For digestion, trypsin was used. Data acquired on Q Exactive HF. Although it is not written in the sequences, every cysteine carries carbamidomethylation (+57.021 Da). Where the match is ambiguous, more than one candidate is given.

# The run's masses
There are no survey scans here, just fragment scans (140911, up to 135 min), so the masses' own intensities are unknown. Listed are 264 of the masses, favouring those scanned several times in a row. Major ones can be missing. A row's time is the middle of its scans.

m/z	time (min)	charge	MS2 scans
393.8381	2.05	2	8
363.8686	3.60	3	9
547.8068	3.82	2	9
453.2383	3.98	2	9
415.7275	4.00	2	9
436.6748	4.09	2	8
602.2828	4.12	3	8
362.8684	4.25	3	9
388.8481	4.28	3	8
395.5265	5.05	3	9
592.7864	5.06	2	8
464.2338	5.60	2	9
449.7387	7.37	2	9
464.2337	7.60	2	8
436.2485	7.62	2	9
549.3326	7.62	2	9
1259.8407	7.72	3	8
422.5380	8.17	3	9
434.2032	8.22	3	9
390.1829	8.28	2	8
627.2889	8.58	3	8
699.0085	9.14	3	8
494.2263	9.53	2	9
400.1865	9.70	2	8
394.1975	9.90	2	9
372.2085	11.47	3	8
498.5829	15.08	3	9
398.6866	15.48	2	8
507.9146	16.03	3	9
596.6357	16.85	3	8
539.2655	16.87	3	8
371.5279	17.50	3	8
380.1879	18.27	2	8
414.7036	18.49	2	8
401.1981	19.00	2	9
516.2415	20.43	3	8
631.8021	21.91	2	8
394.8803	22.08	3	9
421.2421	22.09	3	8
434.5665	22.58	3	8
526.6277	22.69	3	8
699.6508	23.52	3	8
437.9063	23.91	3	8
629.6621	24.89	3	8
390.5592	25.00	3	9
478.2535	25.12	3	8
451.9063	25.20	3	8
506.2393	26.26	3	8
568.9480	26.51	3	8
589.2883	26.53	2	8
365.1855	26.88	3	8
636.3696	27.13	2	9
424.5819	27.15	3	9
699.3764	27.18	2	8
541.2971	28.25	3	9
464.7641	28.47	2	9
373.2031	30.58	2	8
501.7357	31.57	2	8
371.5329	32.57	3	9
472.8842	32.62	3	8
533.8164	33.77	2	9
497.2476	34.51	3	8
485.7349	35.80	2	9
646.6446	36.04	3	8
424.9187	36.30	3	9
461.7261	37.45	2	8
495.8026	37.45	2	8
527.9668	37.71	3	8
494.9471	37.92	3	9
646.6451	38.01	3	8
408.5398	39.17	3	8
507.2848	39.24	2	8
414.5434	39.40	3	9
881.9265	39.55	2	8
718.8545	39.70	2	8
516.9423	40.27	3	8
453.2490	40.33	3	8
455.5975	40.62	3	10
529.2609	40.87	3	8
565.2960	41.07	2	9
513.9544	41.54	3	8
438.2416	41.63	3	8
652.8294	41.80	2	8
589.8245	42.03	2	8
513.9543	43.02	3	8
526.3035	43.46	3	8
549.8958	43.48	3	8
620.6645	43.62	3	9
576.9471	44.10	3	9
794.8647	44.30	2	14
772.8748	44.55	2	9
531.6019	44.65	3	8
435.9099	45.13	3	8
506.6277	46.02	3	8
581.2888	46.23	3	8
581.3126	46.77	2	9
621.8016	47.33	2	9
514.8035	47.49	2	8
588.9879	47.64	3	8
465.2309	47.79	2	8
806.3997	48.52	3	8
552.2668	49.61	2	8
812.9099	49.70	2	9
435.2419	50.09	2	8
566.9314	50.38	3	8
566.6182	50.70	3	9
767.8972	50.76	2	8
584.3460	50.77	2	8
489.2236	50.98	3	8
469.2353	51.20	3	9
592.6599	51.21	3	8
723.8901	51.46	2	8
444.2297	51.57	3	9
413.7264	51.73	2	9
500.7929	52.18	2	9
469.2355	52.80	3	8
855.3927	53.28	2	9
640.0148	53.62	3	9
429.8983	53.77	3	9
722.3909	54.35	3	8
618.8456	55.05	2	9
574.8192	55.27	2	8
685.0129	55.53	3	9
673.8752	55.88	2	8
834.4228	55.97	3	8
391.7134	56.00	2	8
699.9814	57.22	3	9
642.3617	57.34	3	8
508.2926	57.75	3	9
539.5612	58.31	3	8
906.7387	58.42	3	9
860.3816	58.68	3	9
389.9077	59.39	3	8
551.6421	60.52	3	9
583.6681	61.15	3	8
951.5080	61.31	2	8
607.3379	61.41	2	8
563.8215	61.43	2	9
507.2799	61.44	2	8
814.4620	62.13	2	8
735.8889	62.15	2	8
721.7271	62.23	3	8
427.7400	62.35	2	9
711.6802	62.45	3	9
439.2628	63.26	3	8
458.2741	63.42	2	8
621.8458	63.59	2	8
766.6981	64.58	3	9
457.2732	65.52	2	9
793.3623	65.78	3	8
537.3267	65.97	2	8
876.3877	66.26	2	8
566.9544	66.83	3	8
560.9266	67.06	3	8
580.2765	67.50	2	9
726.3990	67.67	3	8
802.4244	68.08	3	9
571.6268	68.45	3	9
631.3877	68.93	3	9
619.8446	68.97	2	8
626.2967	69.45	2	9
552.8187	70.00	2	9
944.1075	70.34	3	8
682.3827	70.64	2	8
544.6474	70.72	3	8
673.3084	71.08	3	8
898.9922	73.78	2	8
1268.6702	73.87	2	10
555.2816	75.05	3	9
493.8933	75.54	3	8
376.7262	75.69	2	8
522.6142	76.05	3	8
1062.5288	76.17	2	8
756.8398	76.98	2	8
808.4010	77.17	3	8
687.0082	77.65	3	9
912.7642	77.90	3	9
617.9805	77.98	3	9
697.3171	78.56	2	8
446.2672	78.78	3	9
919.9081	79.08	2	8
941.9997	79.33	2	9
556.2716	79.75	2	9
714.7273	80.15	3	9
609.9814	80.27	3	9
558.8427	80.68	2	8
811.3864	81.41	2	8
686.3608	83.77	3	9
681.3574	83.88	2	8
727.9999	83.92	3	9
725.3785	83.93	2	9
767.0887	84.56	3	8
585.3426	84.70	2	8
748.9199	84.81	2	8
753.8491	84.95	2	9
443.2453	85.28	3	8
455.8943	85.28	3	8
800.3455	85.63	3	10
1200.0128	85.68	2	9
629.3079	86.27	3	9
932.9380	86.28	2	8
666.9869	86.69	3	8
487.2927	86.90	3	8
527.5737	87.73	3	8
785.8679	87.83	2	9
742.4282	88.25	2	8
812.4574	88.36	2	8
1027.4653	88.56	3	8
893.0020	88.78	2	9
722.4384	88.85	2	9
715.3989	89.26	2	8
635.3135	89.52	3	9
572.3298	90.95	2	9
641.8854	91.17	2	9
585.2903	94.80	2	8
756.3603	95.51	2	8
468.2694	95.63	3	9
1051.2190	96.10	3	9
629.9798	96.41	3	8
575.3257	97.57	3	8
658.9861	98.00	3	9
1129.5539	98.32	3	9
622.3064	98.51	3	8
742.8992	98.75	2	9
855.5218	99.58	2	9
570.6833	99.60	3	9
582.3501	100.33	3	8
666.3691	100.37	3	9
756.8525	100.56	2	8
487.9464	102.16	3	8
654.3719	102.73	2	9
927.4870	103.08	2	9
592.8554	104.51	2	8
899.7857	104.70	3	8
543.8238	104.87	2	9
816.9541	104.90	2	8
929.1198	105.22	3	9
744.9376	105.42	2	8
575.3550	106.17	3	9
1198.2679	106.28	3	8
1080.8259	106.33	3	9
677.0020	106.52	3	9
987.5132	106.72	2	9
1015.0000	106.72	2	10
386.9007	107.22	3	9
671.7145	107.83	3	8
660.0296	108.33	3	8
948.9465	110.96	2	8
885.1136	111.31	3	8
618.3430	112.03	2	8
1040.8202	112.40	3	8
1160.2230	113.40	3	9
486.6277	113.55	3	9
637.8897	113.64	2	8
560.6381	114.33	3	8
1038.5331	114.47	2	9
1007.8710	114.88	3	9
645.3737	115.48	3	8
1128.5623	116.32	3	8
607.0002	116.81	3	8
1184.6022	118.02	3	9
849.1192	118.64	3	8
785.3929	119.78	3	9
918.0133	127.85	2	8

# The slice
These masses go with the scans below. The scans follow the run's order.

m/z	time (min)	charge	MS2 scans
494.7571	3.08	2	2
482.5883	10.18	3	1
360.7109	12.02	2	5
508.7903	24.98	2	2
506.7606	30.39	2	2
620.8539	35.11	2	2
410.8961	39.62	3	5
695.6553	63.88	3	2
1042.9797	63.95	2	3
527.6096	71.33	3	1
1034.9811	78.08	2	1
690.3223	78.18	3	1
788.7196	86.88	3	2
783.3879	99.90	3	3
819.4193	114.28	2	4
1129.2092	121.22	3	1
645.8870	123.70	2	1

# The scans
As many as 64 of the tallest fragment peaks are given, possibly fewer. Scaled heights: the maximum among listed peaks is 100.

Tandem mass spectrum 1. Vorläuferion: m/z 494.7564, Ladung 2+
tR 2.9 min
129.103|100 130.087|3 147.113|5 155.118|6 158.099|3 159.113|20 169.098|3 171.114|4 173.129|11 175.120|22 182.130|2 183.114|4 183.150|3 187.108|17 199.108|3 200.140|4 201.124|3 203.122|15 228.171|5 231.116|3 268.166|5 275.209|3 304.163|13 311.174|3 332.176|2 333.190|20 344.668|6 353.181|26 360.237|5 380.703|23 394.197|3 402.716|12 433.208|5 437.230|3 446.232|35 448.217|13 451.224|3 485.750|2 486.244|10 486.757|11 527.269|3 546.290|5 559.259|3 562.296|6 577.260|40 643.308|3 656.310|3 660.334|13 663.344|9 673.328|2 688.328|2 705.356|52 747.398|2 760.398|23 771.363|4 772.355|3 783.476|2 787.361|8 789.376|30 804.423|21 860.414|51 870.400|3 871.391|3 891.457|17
Assignment: no confident match

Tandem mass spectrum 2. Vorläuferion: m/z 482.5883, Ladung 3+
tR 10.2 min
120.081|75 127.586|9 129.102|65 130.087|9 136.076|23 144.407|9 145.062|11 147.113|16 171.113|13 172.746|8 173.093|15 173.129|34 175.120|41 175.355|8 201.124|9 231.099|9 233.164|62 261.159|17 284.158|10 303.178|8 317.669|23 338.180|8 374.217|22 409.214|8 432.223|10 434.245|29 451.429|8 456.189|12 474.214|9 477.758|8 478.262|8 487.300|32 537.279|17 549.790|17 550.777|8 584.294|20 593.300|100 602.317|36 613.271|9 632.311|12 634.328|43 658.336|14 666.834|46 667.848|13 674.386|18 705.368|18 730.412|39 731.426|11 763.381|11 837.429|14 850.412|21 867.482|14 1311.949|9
Assignment: IFSGSSHKDLAQR [very high, 99%]
Peak labels: 175.120 [y1] | 303.178 [y2] | 374.217 [y3] | 487.300 [y4] | 602.317 [y5] | 730.412 [y6] | 867.482 [y7] | 434.245 [y7²⁺] | 477.758 [y8²⁺] | 549.790 [y10²⁺] | 593.300 [y11²⁺] | 666.834 [y12²⁺] | 261.159 [b2] | 584.294 [y11-H2O²⁺] | 658.336 [y12-NH3²⁺] | 233.164 [a2] | 145.062 [SG internal] | 120.081 [F immonium] | 478.262 [y8²⁺ 13C]

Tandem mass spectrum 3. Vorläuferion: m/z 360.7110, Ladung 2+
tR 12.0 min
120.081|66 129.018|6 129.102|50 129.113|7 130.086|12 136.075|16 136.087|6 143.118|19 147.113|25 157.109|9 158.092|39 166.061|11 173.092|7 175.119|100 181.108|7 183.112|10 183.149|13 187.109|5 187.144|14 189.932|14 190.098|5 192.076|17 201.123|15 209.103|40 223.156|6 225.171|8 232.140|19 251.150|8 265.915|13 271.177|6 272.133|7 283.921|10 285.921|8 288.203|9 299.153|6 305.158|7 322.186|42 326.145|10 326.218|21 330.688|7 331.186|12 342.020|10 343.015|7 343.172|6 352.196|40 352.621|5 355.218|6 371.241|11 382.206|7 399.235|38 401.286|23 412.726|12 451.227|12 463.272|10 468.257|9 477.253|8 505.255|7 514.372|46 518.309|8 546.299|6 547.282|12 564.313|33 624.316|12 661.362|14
Assignment: no peptide assigned

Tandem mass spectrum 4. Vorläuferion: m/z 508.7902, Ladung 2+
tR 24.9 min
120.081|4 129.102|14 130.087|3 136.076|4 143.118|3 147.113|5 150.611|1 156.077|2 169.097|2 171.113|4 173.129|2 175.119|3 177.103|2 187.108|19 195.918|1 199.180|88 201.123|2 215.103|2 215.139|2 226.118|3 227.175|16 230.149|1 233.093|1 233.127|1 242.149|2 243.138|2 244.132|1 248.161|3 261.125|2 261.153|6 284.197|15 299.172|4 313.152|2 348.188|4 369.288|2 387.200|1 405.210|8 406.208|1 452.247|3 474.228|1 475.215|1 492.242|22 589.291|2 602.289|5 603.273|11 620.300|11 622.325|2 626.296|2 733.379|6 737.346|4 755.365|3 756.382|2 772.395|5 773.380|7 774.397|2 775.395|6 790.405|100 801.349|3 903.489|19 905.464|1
Assignment: IIGLQSGSNK [very high, 99%]
Peak labels: 147.113 [y1] | 261.153 [y2] | 348.188 [y3] | 405.210 [y4] | 492.242 [y5] | 620.300 [y6] | 733.379 [y7] | 790.405 [y8] | 903.489 [y9] | 452.247 [y9²⁺] | 227.175 [b2] | 284.197 [b3] | 129.102 [y1-H2O] | 130.087 [y1-NH3] | 244.132 [y2-NH3] | 387.200 [y4-H2O] | 474.228 [y5-H2O] | 475.215 [y5-NH3] | 602.289 [y6-H2O] | 603.273 [y6-NH3] | 772.395 [y8-H2O] | 773.380 [y8-NH3] | 199.180 [a2] | 143.118 [IG-CO internal] | 171.113 [IG internal] | 242.149 [LQ internal] | 299.172 [GLQ internal]

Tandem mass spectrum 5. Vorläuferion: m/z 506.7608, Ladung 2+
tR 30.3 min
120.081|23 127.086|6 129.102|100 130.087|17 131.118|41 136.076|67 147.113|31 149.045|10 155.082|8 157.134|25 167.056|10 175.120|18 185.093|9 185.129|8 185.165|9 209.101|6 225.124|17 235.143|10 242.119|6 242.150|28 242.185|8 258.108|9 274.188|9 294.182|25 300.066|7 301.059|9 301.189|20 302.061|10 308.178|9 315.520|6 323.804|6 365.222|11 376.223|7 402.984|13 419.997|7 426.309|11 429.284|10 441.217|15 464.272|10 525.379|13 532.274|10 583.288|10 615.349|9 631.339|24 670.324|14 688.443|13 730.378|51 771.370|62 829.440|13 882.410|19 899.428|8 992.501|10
Assignment: IQTSAM[Oxidation]AFK [very high, 99%]
Peak labels: 147.113 [y1] | 294.182 [y2] | 365.222 [y3] | 583.288 [y5] | 670.324 [y6] | 771.370 [y7] | 899.428 [y8] | 242.150 [b2] | 129.102 [y1-H2O] | 130.087 [y1-NH3] | 882.410 [y8-NH3] | 441.217 [y8-H2O²⁺] | 225.124 [b2-NH3] | 120.081 [F immonium]

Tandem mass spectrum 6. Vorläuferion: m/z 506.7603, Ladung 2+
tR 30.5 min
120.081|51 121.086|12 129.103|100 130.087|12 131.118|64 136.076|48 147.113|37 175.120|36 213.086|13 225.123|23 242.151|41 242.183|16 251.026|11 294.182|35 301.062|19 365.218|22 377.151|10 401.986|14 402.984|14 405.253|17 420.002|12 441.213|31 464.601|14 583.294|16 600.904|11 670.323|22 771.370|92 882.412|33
The same precursor as scan 5 and at about the same time. Shared peaks include scan 5's b2, y1, y2, y3, y5, y6 and y7.
Assignment: IQTSAM[Oxidation]AFK [very high, 99%]
Peak labels: 147.113 [y1] | 294.182 [y2] | 365.218 [y3] | 583.294 [y5] | 670.323 [y6] | 771.370 [y7] | 242.151 [b2] | 129.103 [y1-H2O] | 130.087 [y1-NH3] | 441.213 [y8-H2O²⁺] | 225.123 [b2-NH3] | 377.151 [SAM[Oxidation]A internal] | 120.081 [F immonium] | 121.086 [F immonium 13C]

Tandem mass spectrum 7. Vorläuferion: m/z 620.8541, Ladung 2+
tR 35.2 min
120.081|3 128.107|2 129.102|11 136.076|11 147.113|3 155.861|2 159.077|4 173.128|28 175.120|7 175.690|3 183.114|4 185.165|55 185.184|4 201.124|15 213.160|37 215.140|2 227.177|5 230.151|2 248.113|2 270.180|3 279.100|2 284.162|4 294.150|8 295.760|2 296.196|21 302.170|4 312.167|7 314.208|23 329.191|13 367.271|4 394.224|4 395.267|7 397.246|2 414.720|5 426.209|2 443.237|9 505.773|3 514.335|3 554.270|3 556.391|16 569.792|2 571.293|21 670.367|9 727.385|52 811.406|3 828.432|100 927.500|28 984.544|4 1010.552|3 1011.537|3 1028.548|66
Assignment: LVTVTGVQNPGR [very high, 99%]
Peak labels: 175.120 [y1] | 329.191 [y3] | 443.237 [y4] | 571.293 [y5] | 670.367 [y6] | 727.385 [y7] | 828.432 [y8] | 414.720 [y8²⁺] | 927.500 [y9] | 1028.548 [y10] | 213.160 [b2] | 314.208 [b3] | 312.167 [y3-NH3] | 426.209 [y4-NH3] | 554.270 [y5-NH3] | 811.406 [y8-NH3] | 505.773 [y10-H2O²⁺] | 296.196 [b3-H2O] | 395.267 [b4-H2O] | 185.165 [a2] | 159.077 [TG internal] | 173.128 [VT-CO internal] | 183.114 [VT-H2O internal] | 201.124 [VT internal] | 284.162 [TVT-H2O internal] | 302.170 [TVT internal]

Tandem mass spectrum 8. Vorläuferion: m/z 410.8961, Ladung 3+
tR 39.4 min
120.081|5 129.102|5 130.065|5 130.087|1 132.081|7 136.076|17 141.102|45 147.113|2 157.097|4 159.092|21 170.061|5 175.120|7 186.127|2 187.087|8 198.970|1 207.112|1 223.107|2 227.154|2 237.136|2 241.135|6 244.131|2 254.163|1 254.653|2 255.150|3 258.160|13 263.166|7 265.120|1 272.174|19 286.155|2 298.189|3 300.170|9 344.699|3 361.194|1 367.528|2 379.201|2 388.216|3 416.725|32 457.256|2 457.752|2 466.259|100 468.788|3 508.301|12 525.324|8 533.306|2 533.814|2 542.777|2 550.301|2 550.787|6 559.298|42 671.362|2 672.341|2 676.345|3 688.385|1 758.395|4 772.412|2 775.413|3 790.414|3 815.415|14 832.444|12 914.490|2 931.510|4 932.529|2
Assignment: IWVGSYPRPR [very high, 99%]
Peak labels: 175.120 [y1] | 272.174 [y2] | 525.324 [y4] | 263.166 [y4²⁺] | 688.385 [y5] | 344.699 [y5²⁺] | 775.413 [y6] | 388.216 [y6²⁺] | 832.444 [y7] | 416.725 [y7²⁺] | 931.510 [y8] | 466.259 [y8²⁺] | 559.298 [y9²⁺] | 300.170 [b2] | 254.163 [y2-H2O] | 255.150 [y2-NH3] | 508.301 [y4-NH3] | 254.653 [y4-NH3²⁺] | 671.362 [y5-NH3] | 758.395 [y6-NH3] | 379.201 [y6-H2O²⁺] | 815.415 [y7-NH3] | 914.490 [y8-NH3] | 457.256 [y8-H2O²⁺] | 457.752 [y8-NH3²⁺] | 550.301 [y9-H2O²⁺] | 550.787 [y9-NH3²⁺] | 129.102 [VG-CO internal] | 157.097 [VG internal] | 244.131 [VGS internal] | 258.160 [WV-CO internal] | 286.155 [WV internal] | 136.076 [Y immonium] | 159.092 [W immonium]

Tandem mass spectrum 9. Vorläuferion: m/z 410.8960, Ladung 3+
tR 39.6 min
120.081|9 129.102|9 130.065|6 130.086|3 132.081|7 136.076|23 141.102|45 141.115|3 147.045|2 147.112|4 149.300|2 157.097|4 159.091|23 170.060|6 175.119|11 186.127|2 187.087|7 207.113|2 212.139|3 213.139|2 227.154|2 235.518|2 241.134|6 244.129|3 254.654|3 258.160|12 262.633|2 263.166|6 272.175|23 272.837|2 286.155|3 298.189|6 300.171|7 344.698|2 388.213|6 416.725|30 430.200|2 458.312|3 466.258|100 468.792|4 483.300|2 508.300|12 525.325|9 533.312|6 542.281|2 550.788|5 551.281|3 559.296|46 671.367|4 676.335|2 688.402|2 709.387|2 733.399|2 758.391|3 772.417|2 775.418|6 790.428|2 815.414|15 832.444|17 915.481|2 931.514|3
The same precursor as scan 8 and at about the same time. Shared peaks include that scan's y5²⁺, y6, y6²⁺, y7, y7²⁺, y8, y8²⁺ and y9²⁺.
Assignment: IWVGSYPRPR [very high, 99%]
Peak labels: 175.119 [y1] | 272.175 [y2] | 525.325 [y4] | 263.166 [y4²⁺] | 344.698 [y5²⁺] | 775.418 [y6] | 388.213 [y6²⁺] | 832.444 [y7] | 416.725 [y7²⁺] | 931.514 [y8] | 466.258 [y8²⁺] | 559.296 [y9²⁺] | 300.171 [b2] | 508.300 [y4-NH3] | 254.654 [y4-NH3²⁺] | 671.367 [y5-NH3] | 758.391 [y6-NH3] | 815.414 [y7-NH3] | 550.788 [y9-NH3²⁺] | 129.102 [VG-CO internal] | 157.097 [VG internal] | 244.129 [VGS internal] | 258.160 [WV-CO internal] | 286.155 [WV internal] | 136.076 [Y immonium] | 159.091 [W immonium]

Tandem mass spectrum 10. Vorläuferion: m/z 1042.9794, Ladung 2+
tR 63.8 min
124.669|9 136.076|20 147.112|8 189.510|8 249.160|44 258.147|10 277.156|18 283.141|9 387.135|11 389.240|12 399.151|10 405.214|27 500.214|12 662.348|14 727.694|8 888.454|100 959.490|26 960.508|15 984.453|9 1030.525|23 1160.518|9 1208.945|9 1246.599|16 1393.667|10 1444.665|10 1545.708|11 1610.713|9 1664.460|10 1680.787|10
Assignment: YIQATDM[Oxidation]SEAAPECILEK [very high, 99%]
Peak labels: 147.112 [y1] | 389.240 [y3] | 662.348 [y5] | 888.454 [y7] | 959.490 [y8] | 1030.525 [y9] | 1246.599 [y11] | 277.156 [b2] | 405.214 [b3] | 258.147 [y2-H2O] | 1444.665 [y13-CH4SO] | 1545.708 [y14-CH4SO] | 249.160 [a2] | 387.135 [PEC internal] | 500.214 [PECI internal] | 136.076 [Y immonium]

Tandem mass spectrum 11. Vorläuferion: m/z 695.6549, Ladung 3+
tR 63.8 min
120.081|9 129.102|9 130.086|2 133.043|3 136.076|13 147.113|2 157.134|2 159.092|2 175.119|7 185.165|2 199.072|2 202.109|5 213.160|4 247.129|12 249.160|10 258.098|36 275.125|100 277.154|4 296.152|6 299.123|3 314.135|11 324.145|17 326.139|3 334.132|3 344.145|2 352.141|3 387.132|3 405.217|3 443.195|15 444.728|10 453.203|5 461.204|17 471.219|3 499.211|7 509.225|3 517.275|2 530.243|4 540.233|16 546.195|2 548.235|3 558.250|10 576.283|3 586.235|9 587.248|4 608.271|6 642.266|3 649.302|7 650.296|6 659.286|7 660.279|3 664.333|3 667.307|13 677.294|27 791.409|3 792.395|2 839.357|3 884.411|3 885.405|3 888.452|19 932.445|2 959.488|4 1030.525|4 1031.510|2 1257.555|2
The same neutral mass as scan 10, in a different charge state and at about the same time. Shared peaks include scan 10's b2, b3, y1, y7, y8 and y9.
Assignment: YIQATDM[Oxidation]SEAAPECILEK [high, 90%]
Peak labels: 147.113 [y1] | 791.409 [y6] | 888.452 [y7] | 444.728 [y7²⁺] | 959.488 [y8] | 1030.525 [y9] | 277.154 [b2] | 405.217 [b3] | 839.357 [b7] | 129.102 [y1-H2O] | 130.086 [y1-NH3] | 249.160 [a2] | 133.043 [C(cam) immonium] | 136.076 [Y immonium]

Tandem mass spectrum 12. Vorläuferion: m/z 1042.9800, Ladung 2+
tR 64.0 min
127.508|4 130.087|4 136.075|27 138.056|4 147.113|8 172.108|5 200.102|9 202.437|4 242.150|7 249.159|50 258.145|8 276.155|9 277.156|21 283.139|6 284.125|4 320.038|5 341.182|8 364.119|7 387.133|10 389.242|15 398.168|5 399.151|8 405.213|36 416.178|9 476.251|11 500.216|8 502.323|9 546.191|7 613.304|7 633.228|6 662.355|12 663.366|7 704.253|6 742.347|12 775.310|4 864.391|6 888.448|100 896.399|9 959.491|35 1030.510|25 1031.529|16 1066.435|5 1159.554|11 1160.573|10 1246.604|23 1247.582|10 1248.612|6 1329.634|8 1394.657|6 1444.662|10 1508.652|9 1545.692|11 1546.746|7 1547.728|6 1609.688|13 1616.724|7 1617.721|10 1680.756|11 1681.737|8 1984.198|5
The same precursor as scan 10 and at about the same time. Shared peaks include that scan's b3, y1, y3, y5, y7, y8, y9 and y11.
Assignment: YIQATDM[Oxidation]SEAAPECILEK [very high, 99%]
Peak labels: 147.113 [y1] | 276.155 [y2] | 389.242 [y3] | 502.323 [y4] | 662.355 [y5] | 888.448 [y7] | 959.491 [y8] | 1030.510 [y9] | 1159.554 [y10] | 1246.604 [y11] | 1508.652 [y13] | 1609.688 [y14] | 1680.756 [y15] | 277.156 [b2] | 405.213 [b3] | 476.251 [b4] | 130.087 [y1-NH3] | 258.145 [y2-H2O] | 1329.634 [y12-CH4SO] | 1444.662 [y13-CH4SO] | 896.399 [y16-NH3²⁺] | 249.159 [a2] | 172.108 [QA-CO internal] | 200.102 [QA internal] | 242.150 [IQ internal] | 364.119 [TDM[Oxidation] internal] | 387.133 [PEC internal] | 416.178 [QATD internal] | 500.216 [PECI internal] | 613.304 [PECIL internal] | 742.347 [PECILE internal] | 136.075 [Y immonium]

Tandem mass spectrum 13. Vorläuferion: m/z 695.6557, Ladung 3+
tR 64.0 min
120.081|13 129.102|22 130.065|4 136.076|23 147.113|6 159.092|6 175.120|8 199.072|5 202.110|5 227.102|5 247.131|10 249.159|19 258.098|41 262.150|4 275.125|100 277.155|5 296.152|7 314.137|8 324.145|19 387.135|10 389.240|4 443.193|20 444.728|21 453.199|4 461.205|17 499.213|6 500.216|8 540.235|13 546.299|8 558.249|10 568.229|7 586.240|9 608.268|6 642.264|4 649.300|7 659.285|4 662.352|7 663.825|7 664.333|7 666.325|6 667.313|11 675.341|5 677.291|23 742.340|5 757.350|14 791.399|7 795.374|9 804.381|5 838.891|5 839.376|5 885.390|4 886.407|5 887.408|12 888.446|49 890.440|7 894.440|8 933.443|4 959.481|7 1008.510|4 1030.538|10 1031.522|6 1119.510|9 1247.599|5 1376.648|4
Same neutral mass as scan 12, in a different charge state and at about the same time. The peaks in common include that scan's b2, y1, y3, y5, y7 and y8.
Assignment: YIQATDM[Oxidation]SEAAPECILEK [very high, 99%]
Peak labels: 147.113 [y1] | 389.240 [y3] | 662.352 [y5] | 791.399 [y6] | 888.446 [y7] | 444.728 [y7²⁺] | 959.481 [y8] | 1030.538 [y9] | 277.155 [b2] | 839.376 [b7] | 129.102 [y1-H2O] | 249.159 [a2] | 387.135 [PEC internal] | 500.216 [PECI internal] | 742.340 [PECILE internal] | 136.076 [Y immonium]

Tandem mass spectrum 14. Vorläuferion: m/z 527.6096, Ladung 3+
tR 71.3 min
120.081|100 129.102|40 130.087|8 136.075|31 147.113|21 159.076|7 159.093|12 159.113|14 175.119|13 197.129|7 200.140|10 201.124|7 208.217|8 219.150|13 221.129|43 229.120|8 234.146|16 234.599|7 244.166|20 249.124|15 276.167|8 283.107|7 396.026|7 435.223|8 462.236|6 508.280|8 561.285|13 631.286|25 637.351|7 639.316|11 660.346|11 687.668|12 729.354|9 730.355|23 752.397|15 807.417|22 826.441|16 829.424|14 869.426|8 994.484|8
Assignment: FRPDDVLVMTYPK [moderate, 80%]; FRPDDVVLMTYPK [very low, 15%]
Peak labels, assuming the first: 147.113 [y1] | 244.166 [y2] | 508.280 [y4] | 639.316 [y5] | 631.286 [b5] | 730.355 [b6] | 129.102 [y1-H2O] | 130.087 [y1-NH3] | 120.081 [F immonium] | 136.075 [Y immonium]

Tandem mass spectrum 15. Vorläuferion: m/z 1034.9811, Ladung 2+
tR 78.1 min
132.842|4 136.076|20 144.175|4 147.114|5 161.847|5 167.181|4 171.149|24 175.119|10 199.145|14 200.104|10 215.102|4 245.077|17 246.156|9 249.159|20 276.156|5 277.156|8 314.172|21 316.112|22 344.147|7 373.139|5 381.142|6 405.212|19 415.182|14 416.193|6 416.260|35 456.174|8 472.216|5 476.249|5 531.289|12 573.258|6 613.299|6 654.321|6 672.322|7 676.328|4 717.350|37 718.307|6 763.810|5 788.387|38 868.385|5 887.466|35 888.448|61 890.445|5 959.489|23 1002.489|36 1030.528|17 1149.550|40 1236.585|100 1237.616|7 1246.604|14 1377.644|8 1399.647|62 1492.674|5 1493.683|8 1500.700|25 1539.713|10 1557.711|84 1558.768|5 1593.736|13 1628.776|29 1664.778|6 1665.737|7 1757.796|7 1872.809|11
Compared with scan 11, the neutral mass is about 16.00 Da lighter. Recurring here: that scan's b2, b3, y1, y7, y8 and y9.
Assignment: YIQATDMSEAAPECILEK [very high, 99%]
Peak labels: 147.114 [y1] | 276.156 [y2] | 888.448 [y7] | 959.489 [y8] | 1030.528 [y9] | 1246.604 [y11] | 1377.644 [y12] | 1492.674 [y13] | 1593.736 [y14] | 277.156 [b2] | 405.212 [b3] | 476.249 [b4] | 249.159 [a2] | 613.299 [PECIL internal] | 136.076 [Y immonium] | 1493.683 [y13 13C]

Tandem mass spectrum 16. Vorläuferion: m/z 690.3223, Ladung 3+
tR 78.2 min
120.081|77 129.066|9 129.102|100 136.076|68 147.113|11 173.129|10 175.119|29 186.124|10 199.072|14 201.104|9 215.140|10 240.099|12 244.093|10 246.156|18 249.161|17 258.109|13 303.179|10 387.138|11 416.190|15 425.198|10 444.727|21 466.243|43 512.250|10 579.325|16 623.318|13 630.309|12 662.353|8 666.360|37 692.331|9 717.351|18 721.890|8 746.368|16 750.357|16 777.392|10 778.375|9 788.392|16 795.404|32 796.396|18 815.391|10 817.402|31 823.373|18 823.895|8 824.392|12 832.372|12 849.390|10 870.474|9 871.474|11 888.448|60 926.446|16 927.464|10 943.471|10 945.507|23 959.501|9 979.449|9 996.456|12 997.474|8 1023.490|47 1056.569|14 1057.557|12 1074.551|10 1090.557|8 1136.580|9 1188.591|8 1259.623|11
Same neutral mass as scan 15, at another charge and at about the same time. Shared peaks include scan 15's y1, y7 and y8.
Assignment: YIQATDMSEAAPECILEK [high, 90%]
Peak labels: 147.113 [y1] | 662.353 [y5] | 888.448 [y7] | 444.727 [y7²⁺] | 959.501 [y8] | 692.331 [b6] | 823.373 [b7] | 129.102 [y1-H2O] | 249.161 [a2] | 136.076 [Y immonium]

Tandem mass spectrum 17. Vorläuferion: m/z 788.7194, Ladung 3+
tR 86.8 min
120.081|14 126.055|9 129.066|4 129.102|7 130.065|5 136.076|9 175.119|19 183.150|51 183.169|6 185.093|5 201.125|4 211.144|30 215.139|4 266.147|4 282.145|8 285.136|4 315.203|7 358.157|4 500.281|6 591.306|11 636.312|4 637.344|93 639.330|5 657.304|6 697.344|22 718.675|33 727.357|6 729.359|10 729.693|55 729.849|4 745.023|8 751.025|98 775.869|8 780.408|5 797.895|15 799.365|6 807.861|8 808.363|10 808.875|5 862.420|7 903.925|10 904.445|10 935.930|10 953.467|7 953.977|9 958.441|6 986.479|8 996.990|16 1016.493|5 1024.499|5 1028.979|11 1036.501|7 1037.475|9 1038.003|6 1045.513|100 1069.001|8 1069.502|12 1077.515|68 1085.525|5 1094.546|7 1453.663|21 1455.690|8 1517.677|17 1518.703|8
Assignment: LPPSVM[Oxidation]EHFETATRDPAFFR [high, 90%]
Peak labels: 175.119 [y1] | 637.344 [y5] | 591.306 [y10²⁺] | 729.359 [y12²⁺] | 797.895 [y13²⁺] | 862.420 [y14²⁺] | 935.930 [y15²⁺] | 1028.979 [y17²⁺] | 1077.515 [y18²⁺] | 718.675 [y18³⁺] | 751.025 [y19³⁺] | 211.144 [b2] | 1045.513 [y18-CH4SO²⁺] | 1069.001 [y18-NH3²⁺] | 1036.501 [b9-H2O] | 903.925 [b16-H2O²⁺] | 183.150 [a2] | 282.145 [PPS internal] | 120.081 [F immonium] | 1069.502 [y18-NH3²⁺ 13C]

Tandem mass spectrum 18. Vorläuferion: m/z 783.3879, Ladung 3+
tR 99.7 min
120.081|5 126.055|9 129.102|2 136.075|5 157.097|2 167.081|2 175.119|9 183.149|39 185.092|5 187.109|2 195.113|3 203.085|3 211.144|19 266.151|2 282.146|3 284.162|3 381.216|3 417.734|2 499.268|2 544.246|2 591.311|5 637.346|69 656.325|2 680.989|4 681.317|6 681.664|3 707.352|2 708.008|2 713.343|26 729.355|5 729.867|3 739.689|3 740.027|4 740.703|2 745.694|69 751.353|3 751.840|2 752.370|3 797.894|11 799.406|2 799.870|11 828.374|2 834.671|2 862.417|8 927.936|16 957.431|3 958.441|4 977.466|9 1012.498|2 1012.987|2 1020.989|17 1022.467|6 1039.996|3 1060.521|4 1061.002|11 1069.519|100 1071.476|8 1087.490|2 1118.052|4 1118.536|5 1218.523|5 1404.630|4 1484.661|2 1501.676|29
Compared with scan 17, this peptide measures about 15.99 Da lighter. Recurring here: scan 17's b2, y1, y5, y10²⁺, y12²⁺, y13²⁺ and y14²⁺. Shifted by that mass, divided by the ion's charge: scan 17's y15²⁺ to 927.936, y17²⁺ to 1020.989, y18²⁺ to 1069.519, y18³⁺ to 713.343, y19³⁺ to 745.694.
Assignment: LPPSVMEHFETATRDPAFFR [very high, 99%]
Peak labels: 175.119 [y1] | 637.346 [y5] | 752.370 [y6] | 591.311 [y10²⁺] | 729.355 [y12²⁺] | 797.894 [y13²⁺] | 862.417 [y14²⁺] | 927.936 [y15²⁺] | 977.466 [y16²⁺] | 1020.989 [y17²⁺] | 680.989 [y17³⁺] | 1069.519 [y18²⁺] | 713.343 [y18³⁺] | 1118.052 [y19²⁺] | 745.694 [y19³⁺] | 211.144 [b2] | 1060.521 [y18-H2O²⁺] | 1061.002 [y18-NH3²⁺] | 183.149 [a2] | 157.097 [PS-CO internal] | 167.081 [PS-H2O internal] | 185.092 [PS internal] | 187.109 [SV internal] | 195.113 [PP internal] | 266.151 [PSV-H2O internal] | 282.146 [PPS internal] | 284.162 [PSV internal] | 381.216 [PPSV internal] | 544.246 [PSVME internal] | 120.081 [F immonium]

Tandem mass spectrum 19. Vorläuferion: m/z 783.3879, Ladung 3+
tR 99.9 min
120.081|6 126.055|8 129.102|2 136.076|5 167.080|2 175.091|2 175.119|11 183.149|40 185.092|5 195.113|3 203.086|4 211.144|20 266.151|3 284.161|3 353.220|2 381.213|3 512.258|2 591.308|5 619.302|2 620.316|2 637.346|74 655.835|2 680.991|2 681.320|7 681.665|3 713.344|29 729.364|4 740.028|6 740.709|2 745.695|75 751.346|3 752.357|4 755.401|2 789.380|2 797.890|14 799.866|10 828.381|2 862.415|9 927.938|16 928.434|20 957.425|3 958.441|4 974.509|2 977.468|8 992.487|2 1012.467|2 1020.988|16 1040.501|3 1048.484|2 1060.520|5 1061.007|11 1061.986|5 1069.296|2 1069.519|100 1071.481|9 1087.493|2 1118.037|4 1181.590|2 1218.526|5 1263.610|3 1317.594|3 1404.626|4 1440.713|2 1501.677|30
Same precursor as scan 18 and at about the same time. Recurring here: that scan's y15²⁺, y16²⁺, y17²⁺, y17³⁺, y18²⁺, y18³⁺, y19²⁺ and y19³⁺.
Assignment: LPPSVMEHFETATRDPAFFR [very high, 99%]
Peak labels: 175.119 [y1] | 637.346 [y5] | 591.308 [y10²⁺] | 655.835 [y11²⁺] | 729.364 [y12²⁺] | 797.890 [y13²⁺] | 862.415 [y14²⁺] | 927.938 [y15²⁺] | 977.468 [y16²⁺] | 1020.988 [y17²⁺] | 680.991 [y17³⁺] | 1069.519 [y18²⁺] | 713.344 [y18³⁺] | 1118.037 [y19²⁺] | 745.695 [y19³⁺] | 211.144 [b2] | 620.316 [y5-NH3] | 992.487 [y8-NH3] | 789.380 [y13-NH3²⁺] | 1012.467 [y17-NH3²⁺] | 1061.007 [y18-NH3²⁺] | 183.149 [a2] | 167.080 [PS-H2O internal] | 185.092 [PS internal] | 195.113 [PP internal] | 266.151 [PSV-H2O internal] | 284.161 [PSV internal] | 381.213 [PPSV internal] | 512.258 [PPSVM internal] | 120.081 [F immonium] | 928.434 [y15²⁺ 13C]

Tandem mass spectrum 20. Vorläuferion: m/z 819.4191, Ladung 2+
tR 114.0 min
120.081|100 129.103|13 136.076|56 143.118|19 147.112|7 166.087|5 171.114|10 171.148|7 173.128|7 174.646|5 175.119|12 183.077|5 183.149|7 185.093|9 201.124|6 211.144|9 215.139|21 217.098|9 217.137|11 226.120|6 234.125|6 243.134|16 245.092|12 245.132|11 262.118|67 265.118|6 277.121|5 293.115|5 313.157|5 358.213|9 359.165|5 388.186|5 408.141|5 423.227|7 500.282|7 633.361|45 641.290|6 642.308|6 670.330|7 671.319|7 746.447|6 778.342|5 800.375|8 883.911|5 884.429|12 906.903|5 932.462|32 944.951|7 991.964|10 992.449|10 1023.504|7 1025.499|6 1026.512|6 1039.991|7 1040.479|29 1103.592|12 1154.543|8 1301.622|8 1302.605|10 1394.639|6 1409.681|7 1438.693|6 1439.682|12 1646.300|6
Assignment: ELYEDELIPLFEK [very high, 99%]
Peak labels: 147.112 [y1] | 423.227 [y3] | 633.361 [y5] | 746.447 [y6] | 1103.592 [y9] | 243.134 [b2] | 129.103 [y1-H2O] | 388.186 [b3-H2O] | 215.139 [a2] | 358.213 [PLF internal] | 408.141 [YED internal] | 120.081 [F immonium] | 136.076 [Y immonium]

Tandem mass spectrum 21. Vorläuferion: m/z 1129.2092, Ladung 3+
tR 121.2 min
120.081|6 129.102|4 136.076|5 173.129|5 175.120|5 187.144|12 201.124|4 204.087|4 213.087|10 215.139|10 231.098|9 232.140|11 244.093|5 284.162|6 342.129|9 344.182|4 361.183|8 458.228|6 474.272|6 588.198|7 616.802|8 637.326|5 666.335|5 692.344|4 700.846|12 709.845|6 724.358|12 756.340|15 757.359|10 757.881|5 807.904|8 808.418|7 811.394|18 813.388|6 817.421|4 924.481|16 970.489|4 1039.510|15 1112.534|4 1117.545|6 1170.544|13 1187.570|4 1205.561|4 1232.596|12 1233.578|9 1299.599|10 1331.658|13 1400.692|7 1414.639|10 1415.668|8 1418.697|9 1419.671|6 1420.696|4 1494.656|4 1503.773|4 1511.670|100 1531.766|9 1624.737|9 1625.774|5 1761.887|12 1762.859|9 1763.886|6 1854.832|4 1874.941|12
Assignment: TLNEVQERFDVSITELPDEMDLSSYIEGR [very high, 98%]
Peak labels: 175.120 [y1] | 232.140 [y2] | 361.183 [y3] | 474.272 [y4] | 637.326 [y5] | 724.358 [y6] | 811.394 [y7] | 924.481 [y8] | 1039.510 [y9] | 1170.544 [y10] | 1299.599 [y11] | 1414.639 [y12] | 1511.670 [y13] | 756.340 [y13²⁺] | 1624.737 [y14] | 1854.832 [y16] | 215.139 [b2] | 458.228 [b4] | 970.489 [b8] | 1117.545 [b9] | 1232.596 [b10] | 616.802 [b10²⁺] | 1331.658 [b11] | 666.335 [b11²⁺] | 1418.697 [b12] | 709.845 [b12²⁺] | 1531.766 [b13] | 1761.887 [b15] | 1874.941 [b16] | 1494.656 [y13-NH3] | 1400.692 [b12-H2O] | 700.846 [b12-H2O²⁺] | 757.881 [b13-NH3²⁺] | 807.904 [b14-H2O²⁺] | 187.144 [a2] | 1503.773 [a13] | 173.129 [SI-CO internal] | 201.124 [SI internal] | 213.087 [PD internal] | 231.098 [TE internal] | 244.093 [NE internal] | 342.129 [PDE internal] | 344.182 [ITE internal] | 588.198 [PDEMD internal] | 120.081 [F immonium] | 136.076 [Y immonium]

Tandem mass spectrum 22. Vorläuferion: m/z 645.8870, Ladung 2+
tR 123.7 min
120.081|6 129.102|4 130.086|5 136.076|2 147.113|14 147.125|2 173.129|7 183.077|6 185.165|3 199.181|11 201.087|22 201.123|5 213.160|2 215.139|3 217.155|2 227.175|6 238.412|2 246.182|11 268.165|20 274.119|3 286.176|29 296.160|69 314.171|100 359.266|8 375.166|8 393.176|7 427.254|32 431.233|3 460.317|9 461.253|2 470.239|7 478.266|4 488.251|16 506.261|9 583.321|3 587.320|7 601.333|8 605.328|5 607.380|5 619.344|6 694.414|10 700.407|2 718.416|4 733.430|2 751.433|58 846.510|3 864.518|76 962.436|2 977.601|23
Assignment: [Acetyl]-ASLIIGSFTLVK [very high, 99%]
Peak labels: 147.113 [y1] | 246.182 [y2] | 359.266 [y3] | 460.317 [y4] | 607.380 [y5] | 694.414 [y6] | 751.433 [y7] | 864.518 [y8] | 977.601 [y9] | 201.087 [b2] | 314.171 [b3] | 427.254 [b4] | 129.102 [y1-H2O] | 130.086 [y1-NH3] | 846.510 [y8-H2O] | 183.077 [b2-H2O] | 296.160 [b3-H2O] | 286.176 [a3] | 173.129 [SL-CO internal] | 185.165 [LV-CO internal] | 199.181 [LI-CO internal] | 201.123 [SL internal] | 213.160 [LV internal] | 215.139 [TL internal] | 227.175 [LI internal] | 393.176 [GSFT internal] | 120.081 [F immonium]

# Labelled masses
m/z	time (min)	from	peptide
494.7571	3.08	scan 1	unknown
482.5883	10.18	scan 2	IFSGSSHKDLAQR
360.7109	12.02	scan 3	unknown
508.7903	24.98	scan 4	IIGLQSGSNK
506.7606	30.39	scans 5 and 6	IQTSAM[Oxidation]AFK
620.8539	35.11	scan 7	LVTVTGVQNPGR
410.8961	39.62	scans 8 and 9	IWVGSYPRPR
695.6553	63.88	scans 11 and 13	YIQATDM[Oxidation]SEAAPECILEK
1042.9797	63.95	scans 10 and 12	YIQATDM[Oxidation]SEAAPECILEK
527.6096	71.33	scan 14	FRPDDVLVMTYPK (uncertain)
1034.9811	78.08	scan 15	YIQATDMSEAAPECILEK
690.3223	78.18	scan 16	YIQATDMSEAAPECILEK
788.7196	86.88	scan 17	LPPSVM[Oxidation]EHFETATRDPAFFR
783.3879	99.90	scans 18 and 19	LPPSVMEHFETATRDPAFFR
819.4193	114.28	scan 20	ELYEDELIPLFEK
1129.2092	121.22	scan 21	TLNEVQERFDVSITELPDEMDLSSYIEGR
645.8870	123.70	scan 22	[Acetyl]-ASLIIGSFTLVK